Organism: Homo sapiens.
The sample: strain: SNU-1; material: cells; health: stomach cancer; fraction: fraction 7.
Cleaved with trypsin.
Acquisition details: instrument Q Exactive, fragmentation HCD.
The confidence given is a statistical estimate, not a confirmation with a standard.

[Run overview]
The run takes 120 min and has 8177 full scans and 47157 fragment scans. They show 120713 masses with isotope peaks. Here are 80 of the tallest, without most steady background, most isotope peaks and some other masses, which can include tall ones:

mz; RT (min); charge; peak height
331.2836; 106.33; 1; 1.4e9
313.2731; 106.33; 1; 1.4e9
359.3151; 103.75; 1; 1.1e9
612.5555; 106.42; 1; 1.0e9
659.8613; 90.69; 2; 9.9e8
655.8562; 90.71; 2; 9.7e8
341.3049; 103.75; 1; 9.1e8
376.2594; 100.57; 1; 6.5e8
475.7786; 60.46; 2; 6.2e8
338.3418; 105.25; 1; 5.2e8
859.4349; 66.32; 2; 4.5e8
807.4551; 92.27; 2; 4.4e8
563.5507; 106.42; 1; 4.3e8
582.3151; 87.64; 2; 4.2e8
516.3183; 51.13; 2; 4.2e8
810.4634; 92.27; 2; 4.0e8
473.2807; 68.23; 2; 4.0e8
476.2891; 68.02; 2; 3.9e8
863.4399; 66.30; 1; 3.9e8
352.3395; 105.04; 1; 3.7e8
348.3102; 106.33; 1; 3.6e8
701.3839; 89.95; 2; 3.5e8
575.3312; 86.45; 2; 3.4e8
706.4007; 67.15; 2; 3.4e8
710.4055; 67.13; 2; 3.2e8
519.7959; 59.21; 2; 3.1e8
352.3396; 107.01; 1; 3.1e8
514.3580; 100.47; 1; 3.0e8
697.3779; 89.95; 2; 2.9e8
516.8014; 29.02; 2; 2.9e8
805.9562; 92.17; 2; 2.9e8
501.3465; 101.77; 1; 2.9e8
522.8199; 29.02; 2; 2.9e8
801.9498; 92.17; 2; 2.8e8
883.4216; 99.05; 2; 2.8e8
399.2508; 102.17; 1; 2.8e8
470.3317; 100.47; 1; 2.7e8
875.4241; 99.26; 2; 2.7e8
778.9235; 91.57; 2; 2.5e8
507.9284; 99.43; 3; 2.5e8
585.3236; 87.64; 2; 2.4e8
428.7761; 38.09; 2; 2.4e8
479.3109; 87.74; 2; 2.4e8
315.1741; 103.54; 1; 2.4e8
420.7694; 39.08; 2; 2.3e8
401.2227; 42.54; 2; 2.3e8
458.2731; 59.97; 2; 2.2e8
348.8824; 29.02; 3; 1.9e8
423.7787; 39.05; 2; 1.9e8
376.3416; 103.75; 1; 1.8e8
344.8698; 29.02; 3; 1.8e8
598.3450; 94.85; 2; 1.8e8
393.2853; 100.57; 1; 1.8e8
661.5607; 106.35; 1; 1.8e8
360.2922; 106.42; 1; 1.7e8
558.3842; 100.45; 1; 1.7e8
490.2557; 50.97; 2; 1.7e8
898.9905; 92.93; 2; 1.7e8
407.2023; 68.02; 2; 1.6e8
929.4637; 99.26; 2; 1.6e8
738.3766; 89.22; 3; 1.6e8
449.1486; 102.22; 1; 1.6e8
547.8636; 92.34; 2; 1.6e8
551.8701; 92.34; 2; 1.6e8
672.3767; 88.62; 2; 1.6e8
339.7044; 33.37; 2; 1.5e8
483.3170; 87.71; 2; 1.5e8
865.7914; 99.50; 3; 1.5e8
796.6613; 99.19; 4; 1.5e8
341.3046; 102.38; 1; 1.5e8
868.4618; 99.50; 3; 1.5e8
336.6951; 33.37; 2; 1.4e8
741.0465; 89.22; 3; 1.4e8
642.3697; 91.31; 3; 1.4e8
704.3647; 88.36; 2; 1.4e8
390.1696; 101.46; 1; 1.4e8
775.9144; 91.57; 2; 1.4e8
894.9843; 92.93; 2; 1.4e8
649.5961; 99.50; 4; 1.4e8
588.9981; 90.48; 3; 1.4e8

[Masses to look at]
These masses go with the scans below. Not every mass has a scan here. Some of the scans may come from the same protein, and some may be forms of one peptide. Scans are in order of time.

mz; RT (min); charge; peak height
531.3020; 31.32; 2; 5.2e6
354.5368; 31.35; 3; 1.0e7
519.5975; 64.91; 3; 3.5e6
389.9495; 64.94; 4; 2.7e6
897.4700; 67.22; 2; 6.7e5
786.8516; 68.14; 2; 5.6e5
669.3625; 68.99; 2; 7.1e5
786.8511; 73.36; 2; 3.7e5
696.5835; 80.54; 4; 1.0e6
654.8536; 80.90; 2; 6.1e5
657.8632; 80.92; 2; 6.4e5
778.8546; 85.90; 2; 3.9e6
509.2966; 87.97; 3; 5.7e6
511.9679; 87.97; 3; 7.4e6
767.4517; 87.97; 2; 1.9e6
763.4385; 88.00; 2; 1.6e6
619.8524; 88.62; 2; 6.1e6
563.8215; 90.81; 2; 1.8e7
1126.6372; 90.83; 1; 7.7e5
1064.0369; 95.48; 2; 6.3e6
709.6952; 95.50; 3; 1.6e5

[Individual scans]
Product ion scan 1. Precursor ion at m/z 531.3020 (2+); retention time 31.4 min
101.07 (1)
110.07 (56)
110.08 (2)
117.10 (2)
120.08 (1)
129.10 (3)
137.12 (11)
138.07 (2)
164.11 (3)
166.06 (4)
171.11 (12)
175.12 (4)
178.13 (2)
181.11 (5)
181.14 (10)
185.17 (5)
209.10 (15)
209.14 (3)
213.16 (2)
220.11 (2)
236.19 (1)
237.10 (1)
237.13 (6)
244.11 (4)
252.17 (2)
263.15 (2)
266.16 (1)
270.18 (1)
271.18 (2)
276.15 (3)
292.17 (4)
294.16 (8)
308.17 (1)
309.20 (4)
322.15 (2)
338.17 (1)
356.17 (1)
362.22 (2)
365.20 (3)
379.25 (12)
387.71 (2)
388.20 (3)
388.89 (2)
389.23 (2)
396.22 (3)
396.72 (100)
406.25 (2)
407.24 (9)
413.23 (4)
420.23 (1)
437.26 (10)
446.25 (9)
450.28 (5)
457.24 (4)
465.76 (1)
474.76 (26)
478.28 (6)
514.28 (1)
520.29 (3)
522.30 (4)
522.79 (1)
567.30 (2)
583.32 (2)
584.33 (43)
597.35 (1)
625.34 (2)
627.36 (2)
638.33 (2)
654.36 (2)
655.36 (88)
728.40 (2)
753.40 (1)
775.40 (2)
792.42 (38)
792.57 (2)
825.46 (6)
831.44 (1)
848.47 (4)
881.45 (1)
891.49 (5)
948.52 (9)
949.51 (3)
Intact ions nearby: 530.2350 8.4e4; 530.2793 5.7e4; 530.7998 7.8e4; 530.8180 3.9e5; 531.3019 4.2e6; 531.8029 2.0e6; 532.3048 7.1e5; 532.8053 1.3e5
Candidate peptides:
1. IGVHAFQQR[Label:13C(6)]	confident
Source protein: Ubiquitin-like protein ISG15 (ISG15, P05161)
Assigned peaks: 101.07 (imm. Q); 110.07 (imm. H); 120.08 (imm. F); 164.11 (y1-NH3); 171.11 (b2); 181.11 (int(HA-CO)); 181.14 (y1); 209.10 (int(HA)); 209.14 (int(VH-CO)); 237.13 (int(VH)); 252.17 (b3-H2O); 270.18 (b3); 292.17 (y2-NH3); 294.16 (int(GVH)); 308.17 (int(VHA)); 309.20 (y2); 356.17 (int(HAF)); 365.20 (int(GVHA)); 379.25 (a4); 388.20 (y6-NH3(2+)); 389.23 (b4-H2O); 396.72 (y6(2+)); 407.24 (b4); 420.23 (y3-NH3); 437.26 (y3); 446.25 (y7(2+)); 450.28 (a5); 474.76 (y8(2+)); 478.28 (b5); 522.30 (precursor-H2O(2+)); 522.79 (precursor-NH3(2+)); 567.30 (y4-NH3); 584.33 (y4); 597.35 (a6); 625.34 (b6); 638.33 (y5-NH3); 655.36 (y5); 753.40 (b7); 775.40 (y6-NH3); 792.42 (y6); 891.49 (y7); 948.52 (y8)

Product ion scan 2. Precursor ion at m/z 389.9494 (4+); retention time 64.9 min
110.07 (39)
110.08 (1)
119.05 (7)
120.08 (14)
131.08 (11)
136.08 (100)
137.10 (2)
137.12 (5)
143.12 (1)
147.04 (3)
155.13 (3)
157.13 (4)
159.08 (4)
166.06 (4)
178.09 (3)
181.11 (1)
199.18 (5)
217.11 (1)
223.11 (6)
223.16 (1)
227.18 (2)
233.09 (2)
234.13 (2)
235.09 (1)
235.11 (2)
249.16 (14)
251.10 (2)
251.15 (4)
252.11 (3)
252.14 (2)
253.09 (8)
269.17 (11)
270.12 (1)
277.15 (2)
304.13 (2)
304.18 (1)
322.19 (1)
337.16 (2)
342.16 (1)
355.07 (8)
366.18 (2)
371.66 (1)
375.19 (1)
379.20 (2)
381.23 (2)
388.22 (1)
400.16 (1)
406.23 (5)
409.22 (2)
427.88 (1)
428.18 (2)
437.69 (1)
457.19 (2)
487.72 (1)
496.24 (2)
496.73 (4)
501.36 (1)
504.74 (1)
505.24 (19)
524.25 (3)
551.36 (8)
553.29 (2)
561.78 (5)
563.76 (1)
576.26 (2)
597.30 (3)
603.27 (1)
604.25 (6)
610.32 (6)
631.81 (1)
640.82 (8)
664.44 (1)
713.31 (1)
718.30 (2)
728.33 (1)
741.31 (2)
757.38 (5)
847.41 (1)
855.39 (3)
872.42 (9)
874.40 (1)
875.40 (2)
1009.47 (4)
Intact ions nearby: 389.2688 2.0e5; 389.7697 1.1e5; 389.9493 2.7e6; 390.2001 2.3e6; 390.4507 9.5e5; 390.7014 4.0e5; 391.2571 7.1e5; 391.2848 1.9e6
Candidate peptides:
1. LYSAIHDFGFHNK[Label:13C(6)15N(2)]	confident
Source protein: Annexin A10 (ANXA10, Q9UJ72)
Assigned peaks: 110.07 (imm. H); 120.08 (imm. F); 131.08 (int(SA-CO)); 136.08 (imm. Y); 137.12 (y1-H2O); 155.13 (y1); 159.08 (int(SA)); 223.11 (int(YS-CO)); 223.16 (int(IH-CO)); 233.09 (int(YS-H2O)); 249.16 (a2); 251.10 (int(YS)); 251.15 (int(IH)); 252.11 (int(HN)); 252.14 (y2-NH3); 253.09 (int(HD)); 269.17 (y2); 277.15 (b2); 322.19 (int(AIH)); 337.16 (y8(3+)); 342.16 (int(GFH)); 366.18 (int(IHD)); 379.20 (y6(2+)); 388.22 (y3-H2O); 400.16 (int(HDF)); 406.23 (y3); 409.22 (int(SAIH)); 457.19 (int(HDFG)); 496.24 (y8-H2O(2+)); 496.73 (y8-NH3(2+)); 505.24 (y8(2+)); 553.29 (y4); 561.78 (y9(2+)); 597.30 (y10(2+)); 610.32 (y5); 631.81 (y11-H2O(2+)); 640.82 (y11(2+)); 757.38 (y6); 855.39 (y7-NH3); 872.42 (y7); 1009.47 (y8)

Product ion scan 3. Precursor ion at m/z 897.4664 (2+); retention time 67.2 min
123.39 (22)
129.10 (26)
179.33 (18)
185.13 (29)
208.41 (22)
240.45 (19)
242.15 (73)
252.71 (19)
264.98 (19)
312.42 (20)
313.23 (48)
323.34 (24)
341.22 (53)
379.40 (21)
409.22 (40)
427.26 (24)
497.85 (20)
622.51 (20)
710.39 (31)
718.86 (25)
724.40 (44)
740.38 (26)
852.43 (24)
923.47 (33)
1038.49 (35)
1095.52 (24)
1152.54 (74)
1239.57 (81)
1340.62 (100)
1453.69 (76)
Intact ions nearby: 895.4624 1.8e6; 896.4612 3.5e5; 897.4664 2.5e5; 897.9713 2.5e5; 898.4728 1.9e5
Candidate peptides:
1. AIGVLTSGGDAQGMNAAVR[Label:13C(6)]	confident
Source protein: ATP-dependent 6-phosphofructokinase, platelet type (PFKP, Q01813) (or a close relative)
Assigned peaks: 185.13 (b2); 242.15 (b3); 341.22 (b4); 718.86 (y15-NH3(2+)); 724.40 (y7); 852.43 (y8); 923.47 (y9); 1038.49 (y10); 1095.52 (y11); 1152.54 (y12); 1239.57 (y13); 1340.62 (y14); 1453.69 (y15)

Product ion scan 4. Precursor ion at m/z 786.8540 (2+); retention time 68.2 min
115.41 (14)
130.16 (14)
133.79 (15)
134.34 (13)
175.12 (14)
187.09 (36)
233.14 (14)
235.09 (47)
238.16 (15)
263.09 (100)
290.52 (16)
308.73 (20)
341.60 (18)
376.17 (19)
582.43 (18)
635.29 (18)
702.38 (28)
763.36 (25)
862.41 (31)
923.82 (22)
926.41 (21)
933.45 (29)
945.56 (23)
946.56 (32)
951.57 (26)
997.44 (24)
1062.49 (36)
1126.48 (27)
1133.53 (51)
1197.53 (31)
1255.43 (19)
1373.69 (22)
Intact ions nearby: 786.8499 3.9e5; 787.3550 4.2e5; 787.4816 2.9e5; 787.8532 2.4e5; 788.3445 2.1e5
Candidate peptides:
1. MMIAEAYQSM[Oxidation]YGR[Label:13C(6)]	confident
Source protein: Annexin A10 (ANXA10, Q9UJ72)
Assigned peaks: 235.09 (a2); 238.16 (y2); 263.09 (b2); 376.17 (b3); 635.29 (y5); 763.36 (y6); 862.41 (y7-CH4SO); 926.41 (y7); 997.44 (y8); 1062.49 (y9-CH4SO); 1126.48 (y9); 1133.53 (y10-CH4SO); 1197.53 (y10)

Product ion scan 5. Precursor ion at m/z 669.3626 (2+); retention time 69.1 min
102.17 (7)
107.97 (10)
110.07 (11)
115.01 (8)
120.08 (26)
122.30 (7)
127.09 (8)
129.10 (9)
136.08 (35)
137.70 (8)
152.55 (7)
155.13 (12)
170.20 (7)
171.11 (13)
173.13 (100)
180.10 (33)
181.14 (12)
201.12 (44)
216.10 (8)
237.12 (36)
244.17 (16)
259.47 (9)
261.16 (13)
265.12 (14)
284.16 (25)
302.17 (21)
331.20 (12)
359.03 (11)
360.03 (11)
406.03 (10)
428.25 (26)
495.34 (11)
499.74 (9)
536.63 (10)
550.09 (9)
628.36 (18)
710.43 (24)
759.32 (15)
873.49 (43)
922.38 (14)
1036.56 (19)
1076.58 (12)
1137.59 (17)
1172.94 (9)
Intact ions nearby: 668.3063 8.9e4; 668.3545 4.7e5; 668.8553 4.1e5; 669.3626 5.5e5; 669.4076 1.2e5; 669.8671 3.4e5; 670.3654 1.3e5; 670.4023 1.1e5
Candidate peptides:
1. SLTYYTNLQVK[Label:13C(6)15N(2)]	confident
Source protein: Mechanosensitive cation channel TMEM63A (TMEM63A, O94886)
Assigned peaks: 136.08 (imm. Y); 155.13 (y1); 173.13 (a2); 201.12 (b2); 216.10 (int(TN)); 237.12 (int(TY-CO)); 265.12 (int(TY)); 284.16 (b3-H2O); 302.17 (b3); 495.34 (y4); 710.43 (y6); 873.49 (y7); 1036.56 (y8); 1137.59 (y9)

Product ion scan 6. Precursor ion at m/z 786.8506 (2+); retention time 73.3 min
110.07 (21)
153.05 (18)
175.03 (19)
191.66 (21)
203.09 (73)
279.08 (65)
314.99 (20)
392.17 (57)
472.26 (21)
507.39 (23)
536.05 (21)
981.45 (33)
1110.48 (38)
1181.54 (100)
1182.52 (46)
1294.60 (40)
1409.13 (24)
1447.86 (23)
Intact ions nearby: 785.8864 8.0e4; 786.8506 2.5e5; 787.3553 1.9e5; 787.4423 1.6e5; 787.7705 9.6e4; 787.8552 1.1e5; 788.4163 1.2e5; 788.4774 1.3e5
Candidate peptides:
1. MM[Oxidation]IAEAYQSMYGR[Label:13C(6)]	possible
2. M[Oxidation]MIAEAYQSMYGR[Label:13C(6)]	unlikely
Source protein: Annexin A10 (ANXA10, Q9UJ72), if the peptide is right
Assigned peaks under the best match: 279.08 (b2); 392.17 (b3); 981.45 (y8); 1110.48 (y9); 1181.54 (y10); 1294.60 (y11)

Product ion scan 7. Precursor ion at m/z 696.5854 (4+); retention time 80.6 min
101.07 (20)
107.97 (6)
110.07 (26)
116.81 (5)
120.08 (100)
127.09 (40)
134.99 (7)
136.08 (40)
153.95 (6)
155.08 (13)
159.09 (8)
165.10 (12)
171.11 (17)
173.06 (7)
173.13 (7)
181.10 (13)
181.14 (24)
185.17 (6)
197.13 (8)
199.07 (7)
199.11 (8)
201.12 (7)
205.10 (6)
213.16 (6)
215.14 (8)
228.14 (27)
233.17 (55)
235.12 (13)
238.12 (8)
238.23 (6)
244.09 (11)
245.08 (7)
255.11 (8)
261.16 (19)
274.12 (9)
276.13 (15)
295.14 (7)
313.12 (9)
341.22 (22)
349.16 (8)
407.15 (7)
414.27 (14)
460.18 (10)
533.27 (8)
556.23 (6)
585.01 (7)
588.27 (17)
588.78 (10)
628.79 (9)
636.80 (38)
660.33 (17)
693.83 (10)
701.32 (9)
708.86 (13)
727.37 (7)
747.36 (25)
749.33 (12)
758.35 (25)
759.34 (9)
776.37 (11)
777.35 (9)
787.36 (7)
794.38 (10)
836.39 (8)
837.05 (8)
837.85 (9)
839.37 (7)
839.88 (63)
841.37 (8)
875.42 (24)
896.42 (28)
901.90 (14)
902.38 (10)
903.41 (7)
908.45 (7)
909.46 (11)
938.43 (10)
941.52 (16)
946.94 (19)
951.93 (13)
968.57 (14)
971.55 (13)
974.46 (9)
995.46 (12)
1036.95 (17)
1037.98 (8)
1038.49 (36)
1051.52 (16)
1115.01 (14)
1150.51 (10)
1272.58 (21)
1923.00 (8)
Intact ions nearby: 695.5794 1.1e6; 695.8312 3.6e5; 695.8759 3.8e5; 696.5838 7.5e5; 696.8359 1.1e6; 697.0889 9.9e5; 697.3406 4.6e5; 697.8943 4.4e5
Candidate peptides:
1. IFQGSFGGPTLYENPHYQSPNMHR[Label:13C(6)]	confident
Source protein: Ribosome biogenesis protein BRX1 homolog (BRIX1, Q8TDN6)
Assigned peaks: 101.07 (imm. Q); 110.07 (imm. H); 120.08 (imm. F); 127.09 (int(GP-CO)); 136.08 (imm. Y); 155.08 (int(GP)); 171.11 (int(PT-CO)); 181.10 (int(PT-H2O)); 181.14 (y1); 197.13 (int(TL-H2O)); 199.11 (int(PT)); 205.10 (int(FG)); 215.14 (int(TL)); 233.17 (a2); 235.12 (int(PH)); 244.09 (int(EN)); 261.16 (b2); 276.13 (int(FQ)); 349.16 (int(NPH)); 407.15 (int(YEN)); 533.27 (b5); 588.27 (y9(2+)); 636.80 (y10(2+)); 660.33 (y5); 693.83 (y11(2+)); 747.36 (y6); 749.33 (y12-H2O(2+)); 758.35 (y12(2+)); 776.37 (b8-H2O); 777.35 (b8-NH3); 794.38 (b8); 839.88 (y13(2+)); 875.42 (y7); 896.42 (y14(2+)); 938.43 (y15-NH3(2+)); 946.94 (y15(2+)); 974.46 (b10-H2O); 995.46 (y16(2+)); 1038.49 (y8); 1272.58 (y10)

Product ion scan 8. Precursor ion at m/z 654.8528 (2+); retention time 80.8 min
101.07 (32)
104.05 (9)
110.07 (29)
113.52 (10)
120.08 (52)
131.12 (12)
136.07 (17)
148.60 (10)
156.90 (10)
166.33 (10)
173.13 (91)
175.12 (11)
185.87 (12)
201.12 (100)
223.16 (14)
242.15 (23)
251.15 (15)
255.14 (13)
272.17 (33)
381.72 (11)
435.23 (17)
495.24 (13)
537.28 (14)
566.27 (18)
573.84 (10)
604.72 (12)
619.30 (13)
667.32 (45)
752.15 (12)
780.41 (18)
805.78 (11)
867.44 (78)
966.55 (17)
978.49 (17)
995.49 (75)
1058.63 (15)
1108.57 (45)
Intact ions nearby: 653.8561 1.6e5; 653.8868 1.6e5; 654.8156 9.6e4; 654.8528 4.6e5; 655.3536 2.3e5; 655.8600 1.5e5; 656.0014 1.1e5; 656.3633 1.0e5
Candidate peptides:
1. TVIQSLTMYPR	confident
Source protein: Symplekin (SYMPK, Q92797)
Assigned peaks: 101.07 (imm. Q); 104.05 (imm. M); 136.07 (imm. Y); 173.13 (a2); 175.12 (y1); 201.12 (b2); 242.15 (int(IQ)); 255.14 (y2-NH3); 272.17 (y2); 435.23 (y3); 566.27 (y4); 667.32 (y5); 780.41 (y6); 867.44 (y7); 978.49 (y8-NH3); 995.49 (y8); 1108.57 (y9)

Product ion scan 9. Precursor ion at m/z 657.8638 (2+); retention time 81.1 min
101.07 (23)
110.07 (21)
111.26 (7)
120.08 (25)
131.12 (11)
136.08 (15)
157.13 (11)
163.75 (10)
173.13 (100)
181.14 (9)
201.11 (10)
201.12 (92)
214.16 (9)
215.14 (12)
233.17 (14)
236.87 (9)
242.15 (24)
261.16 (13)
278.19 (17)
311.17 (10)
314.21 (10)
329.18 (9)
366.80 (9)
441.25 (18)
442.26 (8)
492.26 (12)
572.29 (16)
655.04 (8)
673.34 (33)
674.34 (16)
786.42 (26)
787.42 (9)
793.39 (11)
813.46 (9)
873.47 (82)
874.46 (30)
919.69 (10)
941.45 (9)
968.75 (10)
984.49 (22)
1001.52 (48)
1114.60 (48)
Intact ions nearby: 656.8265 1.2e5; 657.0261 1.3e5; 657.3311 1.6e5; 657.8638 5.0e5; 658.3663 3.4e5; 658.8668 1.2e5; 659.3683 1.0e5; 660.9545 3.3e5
Relative to scan 8, the neutral mass is about 6.02 Da heavier. The peaks in common include scan 8's b2. Shifted by that mass: scan 8's y1 to 181.14, y2 to 278.19, y3 to 441.25, y4 to 572.29, y5 to 673.34.
Candidate peptides:
1. TVIQSLTMYPR[Label:13C(6)]	confident
Source protein: Symplekin (SYMPK, Q92797)
Assigned peaks: 101.07 (imm. Q); 136.08 (imm. Y); 173.13 (a2); 181.14 (y1); 201.12 (b2); 214.16 (int(IQ-CO)); 215.14 (int(LT)); 242.15 (int(IQ)); 261.16 (y2-NH3); 278.19 (y2); 311.17 (int(IQS-H2O)); 314.21 (b3); 329.18 (int(IQS)); 441.25 (y3); 442.26 (b4); 492.26 (y8-H2O(2+)); 572.29 (y4); 673.34 (y5); 786.42 (y6); 873.47 (y7); 874.46 (b8); 984.49 (y8-NH3); 1001.52 (y8); 1114.60 (y9)

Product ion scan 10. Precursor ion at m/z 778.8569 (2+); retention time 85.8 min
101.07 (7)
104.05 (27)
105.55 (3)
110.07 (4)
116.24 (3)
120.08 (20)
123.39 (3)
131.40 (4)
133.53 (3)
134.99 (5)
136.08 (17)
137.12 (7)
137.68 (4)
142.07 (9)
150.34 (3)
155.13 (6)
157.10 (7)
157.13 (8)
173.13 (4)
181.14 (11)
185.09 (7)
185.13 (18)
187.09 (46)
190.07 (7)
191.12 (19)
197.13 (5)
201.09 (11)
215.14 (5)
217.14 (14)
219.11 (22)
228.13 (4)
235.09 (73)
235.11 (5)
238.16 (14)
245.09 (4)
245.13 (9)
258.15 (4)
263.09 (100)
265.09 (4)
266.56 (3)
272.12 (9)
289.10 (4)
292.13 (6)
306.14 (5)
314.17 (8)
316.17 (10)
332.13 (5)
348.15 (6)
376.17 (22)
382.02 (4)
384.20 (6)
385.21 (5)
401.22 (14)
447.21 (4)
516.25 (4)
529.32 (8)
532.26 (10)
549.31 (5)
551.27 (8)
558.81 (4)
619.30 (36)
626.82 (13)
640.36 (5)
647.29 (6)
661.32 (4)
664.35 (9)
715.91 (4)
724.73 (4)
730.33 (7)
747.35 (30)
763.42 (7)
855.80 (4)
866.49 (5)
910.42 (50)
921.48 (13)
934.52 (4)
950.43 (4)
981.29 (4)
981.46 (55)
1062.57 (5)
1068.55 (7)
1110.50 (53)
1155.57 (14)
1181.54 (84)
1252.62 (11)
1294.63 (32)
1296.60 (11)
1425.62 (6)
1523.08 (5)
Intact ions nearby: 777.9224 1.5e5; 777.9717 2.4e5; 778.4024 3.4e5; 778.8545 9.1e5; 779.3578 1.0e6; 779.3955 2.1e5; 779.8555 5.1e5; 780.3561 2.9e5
Relative to scan 4, this peptide measures about 15.99 Da lighter. Recurring here: scan 4's b2, b3 and y2. Moved by the same mass: scan 4's y5 to 619.30, y6 to 747.35, y7 to 910.42, y8 to 981.46, y9 to 1110.50.
Candidate peptides:
1. MMIAEAYQSMYGR[Label:13C(6)]	confident
Source protein: Annexin A10 (ANXA10, Q9UJ72)
Assigned peaks: 101.07 (imm. Q); 104.05 (imm. M); 136.08 (imm. Y); 157.13 (int(IA-CO)); 181.14 (y1); 185.13 (int(IA)); 201.09 (int(AE)); 217.14 (int(MI-CO)); 235.09 (a2); 238.16 (y2); 245.13 (int(MI)); 263.09 (b2); 272.12 (int(AEA)); 292.13 (int(YQ)); 314.17 (int(IAE)); 316.17 (int(MIA)); 376.17 (b3); 384.20 (y3-NH3); 385.21 (int(IAEA)); 401.22 (y3); 447.21 (b4); 532.26 (y4); 619.30 (y5); 647.29 (b6); 730.33 (y6-NH3); 747.35 (y6); 910.42 (y7); 981.46 (y8); 1110.50 (y9); 1181.54 (y10); 1294.63 (y11)

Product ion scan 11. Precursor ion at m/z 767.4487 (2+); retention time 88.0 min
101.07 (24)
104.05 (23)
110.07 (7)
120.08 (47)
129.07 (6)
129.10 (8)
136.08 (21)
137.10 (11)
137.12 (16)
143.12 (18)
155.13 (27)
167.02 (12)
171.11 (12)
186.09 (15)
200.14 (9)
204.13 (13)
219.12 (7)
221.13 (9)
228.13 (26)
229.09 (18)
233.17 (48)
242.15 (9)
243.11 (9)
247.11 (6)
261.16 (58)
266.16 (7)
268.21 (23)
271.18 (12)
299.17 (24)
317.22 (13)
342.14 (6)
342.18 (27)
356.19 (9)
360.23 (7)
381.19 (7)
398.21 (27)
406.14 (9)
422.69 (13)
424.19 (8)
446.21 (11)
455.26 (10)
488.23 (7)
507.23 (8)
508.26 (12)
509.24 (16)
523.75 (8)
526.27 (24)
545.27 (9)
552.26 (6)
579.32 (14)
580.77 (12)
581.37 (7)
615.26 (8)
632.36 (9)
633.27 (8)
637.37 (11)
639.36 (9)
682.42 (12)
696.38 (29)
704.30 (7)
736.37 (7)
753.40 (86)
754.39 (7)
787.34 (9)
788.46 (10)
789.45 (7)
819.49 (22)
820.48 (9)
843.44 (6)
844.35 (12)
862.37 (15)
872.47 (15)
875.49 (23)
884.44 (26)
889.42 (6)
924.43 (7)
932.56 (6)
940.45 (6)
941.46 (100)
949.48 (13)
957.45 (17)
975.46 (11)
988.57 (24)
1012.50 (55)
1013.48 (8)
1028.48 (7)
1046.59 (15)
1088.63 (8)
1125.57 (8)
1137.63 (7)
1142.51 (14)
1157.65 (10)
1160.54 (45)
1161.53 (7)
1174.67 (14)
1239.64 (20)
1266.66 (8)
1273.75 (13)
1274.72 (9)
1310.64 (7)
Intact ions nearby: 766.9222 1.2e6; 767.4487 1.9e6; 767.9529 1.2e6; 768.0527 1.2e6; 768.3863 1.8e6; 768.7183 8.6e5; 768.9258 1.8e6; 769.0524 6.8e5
Candidate peptides:
1. FLVQNIHTLAELK[Label:13C(6)15N(2)]	confident
Source protein: Ribosome biogenesis protein BRX1 homolog (BRIX1, Q8TDN6)
Assigned peaks: 101.07 (imm. Q); 110.07 (imm. H); 120.08 (imm. F); 137.12 (y1-H2O); 155.13 (y1); 233.17 (a2); 261.16 (b2); 268.21 (y2); 342.18 (int(VQN)); 356.19 (int(QNI)); 360.23 (b3); 455.26 (int(LVQN)); 579.32 (y10-NH3(2+)); 581.37 (y5); 637.37 (y11(2+)); 682.42 (y6); 819.49 (y7); 932.56 (y8); 1046.59 (y9); 1137.63 (b10); 1157.65 (y10-NH3); 1174.67 (y10); 1273.75 (y11)

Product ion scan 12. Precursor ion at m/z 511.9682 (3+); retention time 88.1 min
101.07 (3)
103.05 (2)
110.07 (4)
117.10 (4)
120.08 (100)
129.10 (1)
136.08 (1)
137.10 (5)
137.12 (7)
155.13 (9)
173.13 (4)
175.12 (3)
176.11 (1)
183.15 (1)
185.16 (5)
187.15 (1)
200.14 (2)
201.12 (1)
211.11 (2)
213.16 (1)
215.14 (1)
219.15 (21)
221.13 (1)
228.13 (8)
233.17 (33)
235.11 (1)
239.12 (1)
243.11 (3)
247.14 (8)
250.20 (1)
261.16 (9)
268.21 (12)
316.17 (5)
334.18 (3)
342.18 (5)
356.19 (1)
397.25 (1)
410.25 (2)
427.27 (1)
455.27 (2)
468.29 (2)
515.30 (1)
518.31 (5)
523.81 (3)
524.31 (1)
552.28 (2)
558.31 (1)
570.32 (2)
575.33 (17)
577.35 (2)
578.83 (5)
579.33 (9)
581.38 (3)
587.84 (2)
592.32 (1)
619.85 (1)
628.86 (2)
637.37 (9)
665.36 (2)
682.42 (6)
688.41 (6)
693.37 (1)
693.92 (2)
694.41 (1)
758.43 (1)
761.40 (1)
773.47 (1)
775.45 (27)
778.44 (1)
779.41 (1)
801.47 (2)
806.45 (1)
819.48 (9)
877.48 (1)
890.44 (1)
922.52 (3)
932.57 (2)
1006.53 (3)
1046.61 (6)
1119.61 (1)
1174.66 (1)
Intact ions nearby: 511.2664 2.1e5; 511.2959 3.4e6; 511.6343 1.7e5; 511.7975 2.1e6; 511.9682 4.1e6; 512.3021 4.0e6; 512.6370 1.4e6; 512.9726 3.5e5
Same neutral mass as scan 11, in a different charge state and at about the same time. Shared peaks include scan 11's y1, y2, y5, y6, y7, y8, y9 and y11(2+).
Candidate peptides:
1. FLVQNIHTLAELK[Label:13C(6)15N(2)]	confident
Source protein: Ribosome biogenesis protein BRX1 homolog (BRIX1, Q8TDN6)
Assigned peaks: 101.07 (imm. Q); 110.07 (imm. H); 120.08 (imm. F); 137.12 (y1-H2O); 155.13 (y1); 185.16 (int(LV-CO)); 187.15 (int(TL-CO)); 200.14 (int(VQ-CO)); 213.16 (int(LV)); 215.14 (int(TL)); 228.13 (int(VQ)); 233.17 (a2); 239.12 (int(HT)); 243.11 (int(QN)); 250.20 (y2-H2O); 261.16 (b2); 268.21 (y2); 342.18 (int(VQN)); 356.19 (int(QNI)); 397.25 (y3); 410.25 (y7(2+)); 455.27 (int(LVQN)); 468.29 (y4); 515.30 (y9-NH3(2+)); 523.81 (y9(2+)); 578.83 (y10-H2O(2+)); 579.33 (y10-NH3(2+)); 581.38 (y5); 587.84 (y10(2+)); 628.86 (y11-NH3(2+)); 637.37 (y11(2+)); 682.42 (y6); 693.92 (y12(2+)); 801.47 (y7-H2O); 819.48 (y7); 932.57 (y8); 1046.61 (y9)

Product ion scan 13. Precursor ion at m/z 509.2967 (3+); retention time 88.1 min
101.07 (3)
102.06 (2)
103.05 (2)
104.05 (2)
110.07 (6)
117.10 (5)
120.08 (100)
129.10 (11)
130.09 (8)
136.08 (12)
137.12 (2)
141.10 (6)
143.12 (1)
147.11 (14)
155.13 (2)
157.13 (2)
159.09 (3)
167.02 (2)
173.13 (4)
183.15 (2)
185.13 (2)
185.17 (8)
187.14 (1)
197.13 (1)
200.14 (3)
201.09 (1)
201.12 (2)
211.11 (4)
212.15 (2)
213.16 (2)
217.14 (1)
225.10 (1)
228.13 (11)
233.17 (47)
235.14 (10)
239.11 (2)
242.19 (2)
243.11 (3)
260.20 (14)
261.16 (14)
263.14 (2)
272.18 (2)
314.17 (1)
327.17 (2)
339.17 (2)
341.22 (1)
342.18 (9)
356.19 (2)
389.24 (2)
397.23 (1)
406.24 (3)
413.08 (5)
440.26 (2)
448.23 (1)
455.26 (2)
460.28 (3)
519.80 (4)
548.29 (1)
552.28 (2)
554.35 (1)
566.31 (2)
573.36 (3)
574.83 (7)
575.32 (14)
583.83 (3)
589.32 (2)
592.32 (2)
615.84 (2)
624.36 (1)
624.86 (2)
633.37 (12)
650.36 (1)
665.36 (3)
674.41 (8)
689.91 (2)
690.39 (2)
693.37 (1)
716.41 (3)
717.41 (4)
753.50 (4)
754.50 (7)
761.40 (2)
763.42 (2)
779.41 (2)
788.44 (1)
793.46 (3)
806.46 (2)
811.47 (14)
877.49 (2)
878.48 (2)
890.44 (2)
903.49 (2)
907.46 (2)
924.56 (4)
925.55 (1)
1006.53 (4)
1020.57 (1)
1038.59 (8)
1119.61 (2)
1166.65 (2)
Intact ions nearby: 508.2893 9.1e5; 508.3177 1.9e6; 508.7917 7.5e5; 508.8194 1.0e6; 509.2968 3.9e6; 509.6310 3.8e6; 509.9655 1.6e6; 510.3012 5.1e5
Relative to scan 12, this peptide measures about 8.01 Da lighter. Recurring here: scan 12's b2. Shifted by that mass: scan 12's y1 to 147.11, y2 to 260.20, y3 to 389.24, y4 to 460.28, y5 to 573.36.
Candidate peptides:
1. FLVQNIHTLAELK	confident
Source protein: Ribosome biogenesis protein BRX1 homolog (BRIX1, Q8TDN6)
Assigned peaks: 101.07 (imm. Q); 102.06 (imm. E); 110.07 (imm. H); 120.08 (imm. F); 129.10 (y1-H2O); 130.09 (y1-NH3); 147.11 (y1); 157.13 (int(LA-CO)); 185.13 (int(LA)); 185.17 (int(LV-CO)); 200.14 (int(VQ-CO)); 201.09 (int(AE)); 213.16 (int(LV)); 228.13 (int(VQ)); 233.17 (a2); 239.11 (int(HT)); 242.19 (y2-H2O); 243.11 (int(QN)); 260.20 (y2); 261.16 (b2); 314.17 (int(LAE)); 341.22 (int(LVQ)); 342.18 (int(VQN)); 356.19 (int(QNI)); 389.24 (y3); 397.23 (y7-H2O(2+)); 406.24 (y7(2+)); 455.26 (int(LVQN)); 460.28 (y4); 519.80 (y9(2+)); 573.36 (y5); 574.83 (y10-H2O(2+)); 575.32 (y10-NH3(2+)); 583.83 (y10(2+)); 624.36 (y11-H2O(2+)); 624.86 (y11-H2O(2+) iso1); 633.37 (y11(2+)); 674.41 (y6); 689.91 (y12(2+)); 690.39 (b12(2+)); 793.46 (y7-H2O); 811.47 (y7); 924.56 (y8); 1038.59 (y9); 1166.65 (y10)

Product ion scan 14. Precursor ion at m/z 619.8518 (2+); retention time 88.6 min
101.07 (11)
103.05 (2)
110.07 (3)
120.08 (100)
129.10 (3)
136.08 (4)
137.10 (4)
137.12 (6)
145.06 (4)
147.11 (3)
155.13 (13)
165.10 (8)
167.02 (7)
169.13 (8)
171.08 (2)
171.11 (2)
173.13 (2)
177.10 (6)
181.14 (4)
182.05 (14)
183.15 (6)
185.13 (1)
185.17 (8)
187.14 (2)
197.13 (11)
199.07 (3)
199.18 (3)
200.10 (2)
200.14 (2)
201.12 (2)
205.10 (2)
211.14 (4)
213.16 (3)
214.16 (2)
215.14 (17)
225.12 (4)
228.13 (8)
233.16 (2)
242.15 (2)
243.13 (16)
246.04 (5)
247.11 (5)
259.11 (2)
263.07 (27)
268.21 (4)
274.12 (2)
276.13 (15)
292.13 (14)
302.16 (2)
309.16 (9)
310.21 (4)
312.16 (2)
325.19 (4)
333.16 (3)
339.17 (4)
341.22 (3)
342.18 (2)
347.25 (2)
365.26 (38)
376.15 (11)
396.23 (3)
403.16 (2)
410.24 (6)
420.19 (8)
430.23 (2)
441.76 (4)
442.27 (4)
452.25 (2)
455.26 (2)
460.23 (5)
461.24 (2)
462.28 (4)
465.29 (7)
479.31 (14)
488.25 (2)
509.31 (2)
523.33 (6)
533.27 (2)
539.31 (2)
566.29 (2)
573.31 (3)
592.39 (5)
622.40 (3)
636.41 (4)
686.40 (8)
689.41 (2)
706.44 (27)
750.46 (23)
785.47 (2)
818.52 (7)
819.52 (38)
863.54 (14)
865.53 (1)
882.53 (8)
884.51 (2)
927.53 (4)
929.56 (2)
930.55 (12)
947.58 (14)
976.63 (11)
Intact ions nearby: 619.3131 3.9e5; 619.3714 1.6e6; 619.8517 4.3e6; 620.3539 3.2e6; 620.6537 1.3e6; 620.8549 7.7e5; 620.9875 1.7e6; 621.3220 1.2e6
Candidate peptides:
1. DM[Oxidation]LINILTQR[Label:13C(6)]	likely
Source protein: Annexin A10 (ANXA10, Q9UJ72), if the peptide is right
Assigned peaks: 101.07 (imm. Q); 181.14 (y1); 199.07 (b2-CH4SO); 263.07 (b2); 312.16 (b3-CH4SO); 376.15 (b3); 410.24 (y3); 523.33 (y4); 636.41 (y5); 750.46 (y6); 863.54 (y7); 976.63 (y8)

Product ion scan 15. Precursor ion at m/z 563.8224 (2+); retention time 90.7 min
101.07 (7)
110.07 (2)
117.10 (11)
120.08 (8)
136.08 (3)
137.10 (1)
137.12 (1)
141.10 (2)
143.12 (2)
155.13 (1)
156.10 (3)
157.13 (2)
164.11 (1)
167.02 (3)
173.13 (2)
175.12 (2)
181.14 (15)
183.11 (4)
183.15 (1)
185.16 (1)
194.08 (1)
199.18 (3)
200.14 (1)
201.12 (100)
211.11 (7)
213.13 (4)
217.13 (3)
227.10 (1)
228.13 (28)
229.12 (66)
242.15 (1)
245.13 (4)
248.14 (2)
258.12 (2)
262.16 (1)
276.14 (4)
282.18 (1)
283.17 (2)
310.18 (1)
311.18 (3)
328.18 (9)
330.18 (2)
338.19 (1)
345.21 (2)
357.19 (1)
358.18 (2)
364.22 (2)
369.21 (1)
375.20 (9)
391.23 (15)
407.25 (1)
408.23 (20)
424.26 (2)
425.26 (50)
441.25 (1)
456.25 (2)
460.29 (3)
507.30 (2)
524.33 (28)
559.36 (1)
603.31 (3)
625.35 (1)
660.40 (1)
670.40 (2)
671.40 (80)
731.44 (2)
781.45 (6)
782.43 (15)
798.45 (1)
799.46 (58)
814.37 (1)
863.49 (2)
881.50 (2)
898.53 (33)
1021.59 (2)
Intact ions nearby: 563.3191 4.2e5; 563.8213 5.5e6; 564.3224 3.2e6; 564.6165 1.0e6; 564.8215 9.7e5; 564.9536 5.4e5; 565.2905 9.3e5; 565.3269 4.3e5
Candidate peptides:
1. DIVQFVPFR[Label:13C(6)]	confident
Source protein: Copine-3 (CPNE3, O75131) (or a close relative)
Assigned peaks: 101.07 (imm. Q); 120.08 (imm. F); 164.11 (y1-NH3); 181.14 (y1); 200.14 (int(VQ-CO)); 201.12 (a2); 211.11 (b2-H2O); 217.13 (int(PF-CO)); 228.13 (int(VQ)); 229.12 (b2); 245.13 (int(PF)); 248.14 (int(QF-CO)); 276.14 (int(QF)); 310.18 (b3-H2O); 311.18 (y2-NH3); 328.18 (b3); 375.20 (int(VQF)); 407.25 (y3-H2O); 408.23 (y3-NH3); 425.26 (y3); 441.25 (y7-NH3(2+)); 456.25 (b4); 507.30 (y4-NH3); 524.33 (y4); 603.31 (b5); 671.40 (y5); 782.43 (y6-NH3); 799.46 (y6); 881.50 (y7-NH3); 898.53 (y7)

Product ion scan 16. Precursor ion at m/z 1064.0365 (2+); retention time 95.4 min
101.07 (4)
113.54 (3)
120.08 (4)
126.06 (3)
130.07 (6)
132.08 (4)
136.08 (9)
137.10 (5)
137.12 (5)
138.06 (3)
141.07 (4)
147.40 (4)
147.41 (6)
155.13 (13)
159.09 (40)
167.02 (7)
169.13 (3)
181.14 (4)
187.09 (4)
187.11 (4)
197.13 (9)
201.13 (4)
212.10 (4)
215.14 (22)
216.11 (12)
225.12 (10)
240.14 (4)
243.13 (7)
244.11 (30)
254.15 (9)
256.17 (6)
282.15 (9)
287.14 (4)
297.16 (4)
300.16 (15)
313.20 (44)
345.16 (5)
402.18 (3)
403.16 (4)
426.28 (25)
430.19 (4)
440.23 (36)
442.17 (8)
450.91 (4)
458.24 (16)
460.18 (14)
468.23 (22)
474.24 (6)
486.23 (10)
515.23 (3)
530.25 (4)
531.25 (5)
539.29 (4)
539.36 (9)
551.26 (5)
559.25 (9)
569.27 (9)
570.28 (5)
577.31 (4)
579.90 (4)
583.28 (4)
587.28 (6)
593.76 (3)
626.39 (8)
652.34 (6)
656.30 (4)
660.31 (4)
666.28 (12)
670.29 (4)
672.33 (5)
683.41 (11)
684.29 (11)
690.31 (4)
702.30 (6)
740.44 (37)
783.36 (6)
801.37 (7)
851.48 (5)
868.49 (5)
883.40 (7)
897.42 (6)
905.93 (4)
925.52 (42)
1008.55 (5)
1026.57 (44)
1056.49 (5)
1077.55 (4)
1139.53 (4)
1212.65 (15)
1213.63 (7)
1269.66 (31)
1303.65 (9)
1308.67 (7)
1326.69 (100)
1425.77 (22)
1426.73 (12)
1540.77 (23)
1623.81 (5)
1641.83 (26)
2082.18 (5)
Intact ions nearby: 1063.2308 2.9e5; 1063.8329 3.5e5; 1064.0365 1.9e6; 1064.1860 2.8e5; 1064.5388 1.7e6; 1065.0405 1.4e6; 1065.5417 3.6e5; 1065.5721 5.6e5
Candidate peptides:
1. EIGWTDVGGWTGQGGSILGTK[Label:13C(6)15N(2)]	confident
Source protein: ATP-dependent 6-phosphofructokinase, platelet type (PFKP, Q01813)
Assigned peaks: 101.07 (imm. Q); 137.12 (y1-H2O); 155.13 (y1); 159.09 (imm. W); 215.14 (a2); 216.11 (int(GW-CO)); 225.12 (b2-H2O); 243.13 (b2); 244.11 (int(GW)); 256.17 (y2); 282.15 (b3-H2O); 287.14 (int(TGQ)); 300.16 (b3); 313.20 (y3); 345.16 (int(GWT)); 402.18 (int(GGWT)); 403.16 (int(WTD)); 426.28 (y4); 458.24 (a4); 460.18 (int(GWTD)); 468.23 (b4-H2O); 486.23 (b4); 539.36 (y5); 569.27 (b5-H2O); 587.28 (b5); 626.39 (y6); 683.41 (y7); 684.29 (b6-H2O); 702.30 (b6); 740.44 (y8); 783.36 (b7-H2O); 801.37 (b7); 851.48 (y9-NH3); 868.49 (y9); 897.42 (b9-H2O); 905.93 (y18-NH3(2+)); 925.52 (y10); 1008.55 (y11-H2O); 1026.57 (y11); 1212.65 (y12); 1269.66 (y13); 1308.67 (y14-H2O); 1326.69 (y14); 1425.77 (y15); 1540.77 (y16); 1623.81 (y17-H2O); 1641.83 (y17)

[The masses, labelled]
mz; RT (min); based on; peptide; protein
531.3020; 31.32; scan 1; IGVHAFQQR[Label:13C(6)]; ISG15
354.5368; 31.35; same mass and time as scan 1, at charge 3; IGVHAFQQR[Label:13C(6)]; ISG15
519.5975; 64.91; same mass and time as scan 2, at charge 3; LYSAIHDFGFHNK[Label:13C(6)15N(2)]; ANXA10
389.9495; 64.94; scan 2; LYSAIHDFGFHNK[Label:13C(6)15N(2)]; ANXA10
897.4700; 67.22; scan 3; AIGVLTSGGDAQGMNAAVR[Label:13C(6)]; PFKP (or a close relative)
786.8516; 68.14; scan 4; MMIAEAYQSM[Oxidation]YGR[Label:13C(6)]; ANXA10
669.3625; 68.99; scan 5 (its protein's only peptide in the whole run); SLTYYTNLQVK[Label:13C(6)15N(2)]; TMEM63A (rests on one peptide)
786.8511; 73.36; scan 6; MM[Oxidation]IAEAYQSMYGR[Label:13C(6)] (only a guess); ANXA10, if the peptide is right
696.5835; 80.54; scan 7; IFQGSFGGPTLYENPHYQSPNMHR[Label:13C(6)]; BRIX1
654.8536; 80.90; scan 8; TVIQSLTMYPR; SYMPK
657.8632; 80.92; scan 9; TVIQSLTMYPR[Label:13C(6)]; SYMPK
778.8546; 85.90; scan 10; MMIAEAYQSMYGR[Label:13C(6)]; ANXA10
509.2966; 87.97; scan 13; FLVQNIHTLAELK; BRIX1
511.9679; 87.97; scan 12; FLVQNIHTLAELK[Label:13C(6)15N(2)]; BRIX1
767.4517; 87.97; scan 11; FLVQNIHTLAELK[Label:13C(6)15N(2)]; BRIX1
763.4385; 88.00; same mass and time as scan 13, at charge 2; FLVQNIHTLAELK; BRIX1
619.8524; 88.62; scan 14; DM[Oxidation]LINILTQR[Label:13C(6)] (uncertain); ANXA10, if the peptide is right
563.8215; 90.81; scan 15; DIVQFVPFR[Label:13C(6)]; CPNE3 (or a close relative)
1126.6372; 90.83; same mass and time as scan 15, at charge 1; DIVQFVPFR[Label:13C(6)]; CPNE3 (or a close relative)
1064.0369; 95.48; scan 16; EIGWTDVGGWTGQGGSILGTK[Label:13C(6)15N(2)]; PFKP
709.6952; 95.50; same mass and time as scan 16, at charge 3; EIGWTDVGGWTGQGGSILGTK[Label:13C(6)15N(2)]; PFKP

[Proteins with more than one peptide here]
- Scans 2, 4 and 10: 2 peptides of Annexin A10 (ANXA10, Q9UJ72). These scans cover residues 53-65 and 256-268 of its 324 residues. Scans 6 and 14 may belong here too.
- Scans 3 and 16: 2 peptides of ATP-dependent 6-phosphofructokinase, platelet type (PFKP, Q01813). These scans cover residues 26-44 and 460-480 of its 784 residues. 1 of the peptides could also come from a close relative.
- Scans 7, 11, 12 and 13: 2 peptides of Ribosome biogenesis protein BRX1 homolog (BRIX1, Q8TDN6). These scans cover residues 141-153 and 243-266 of its 353 residues.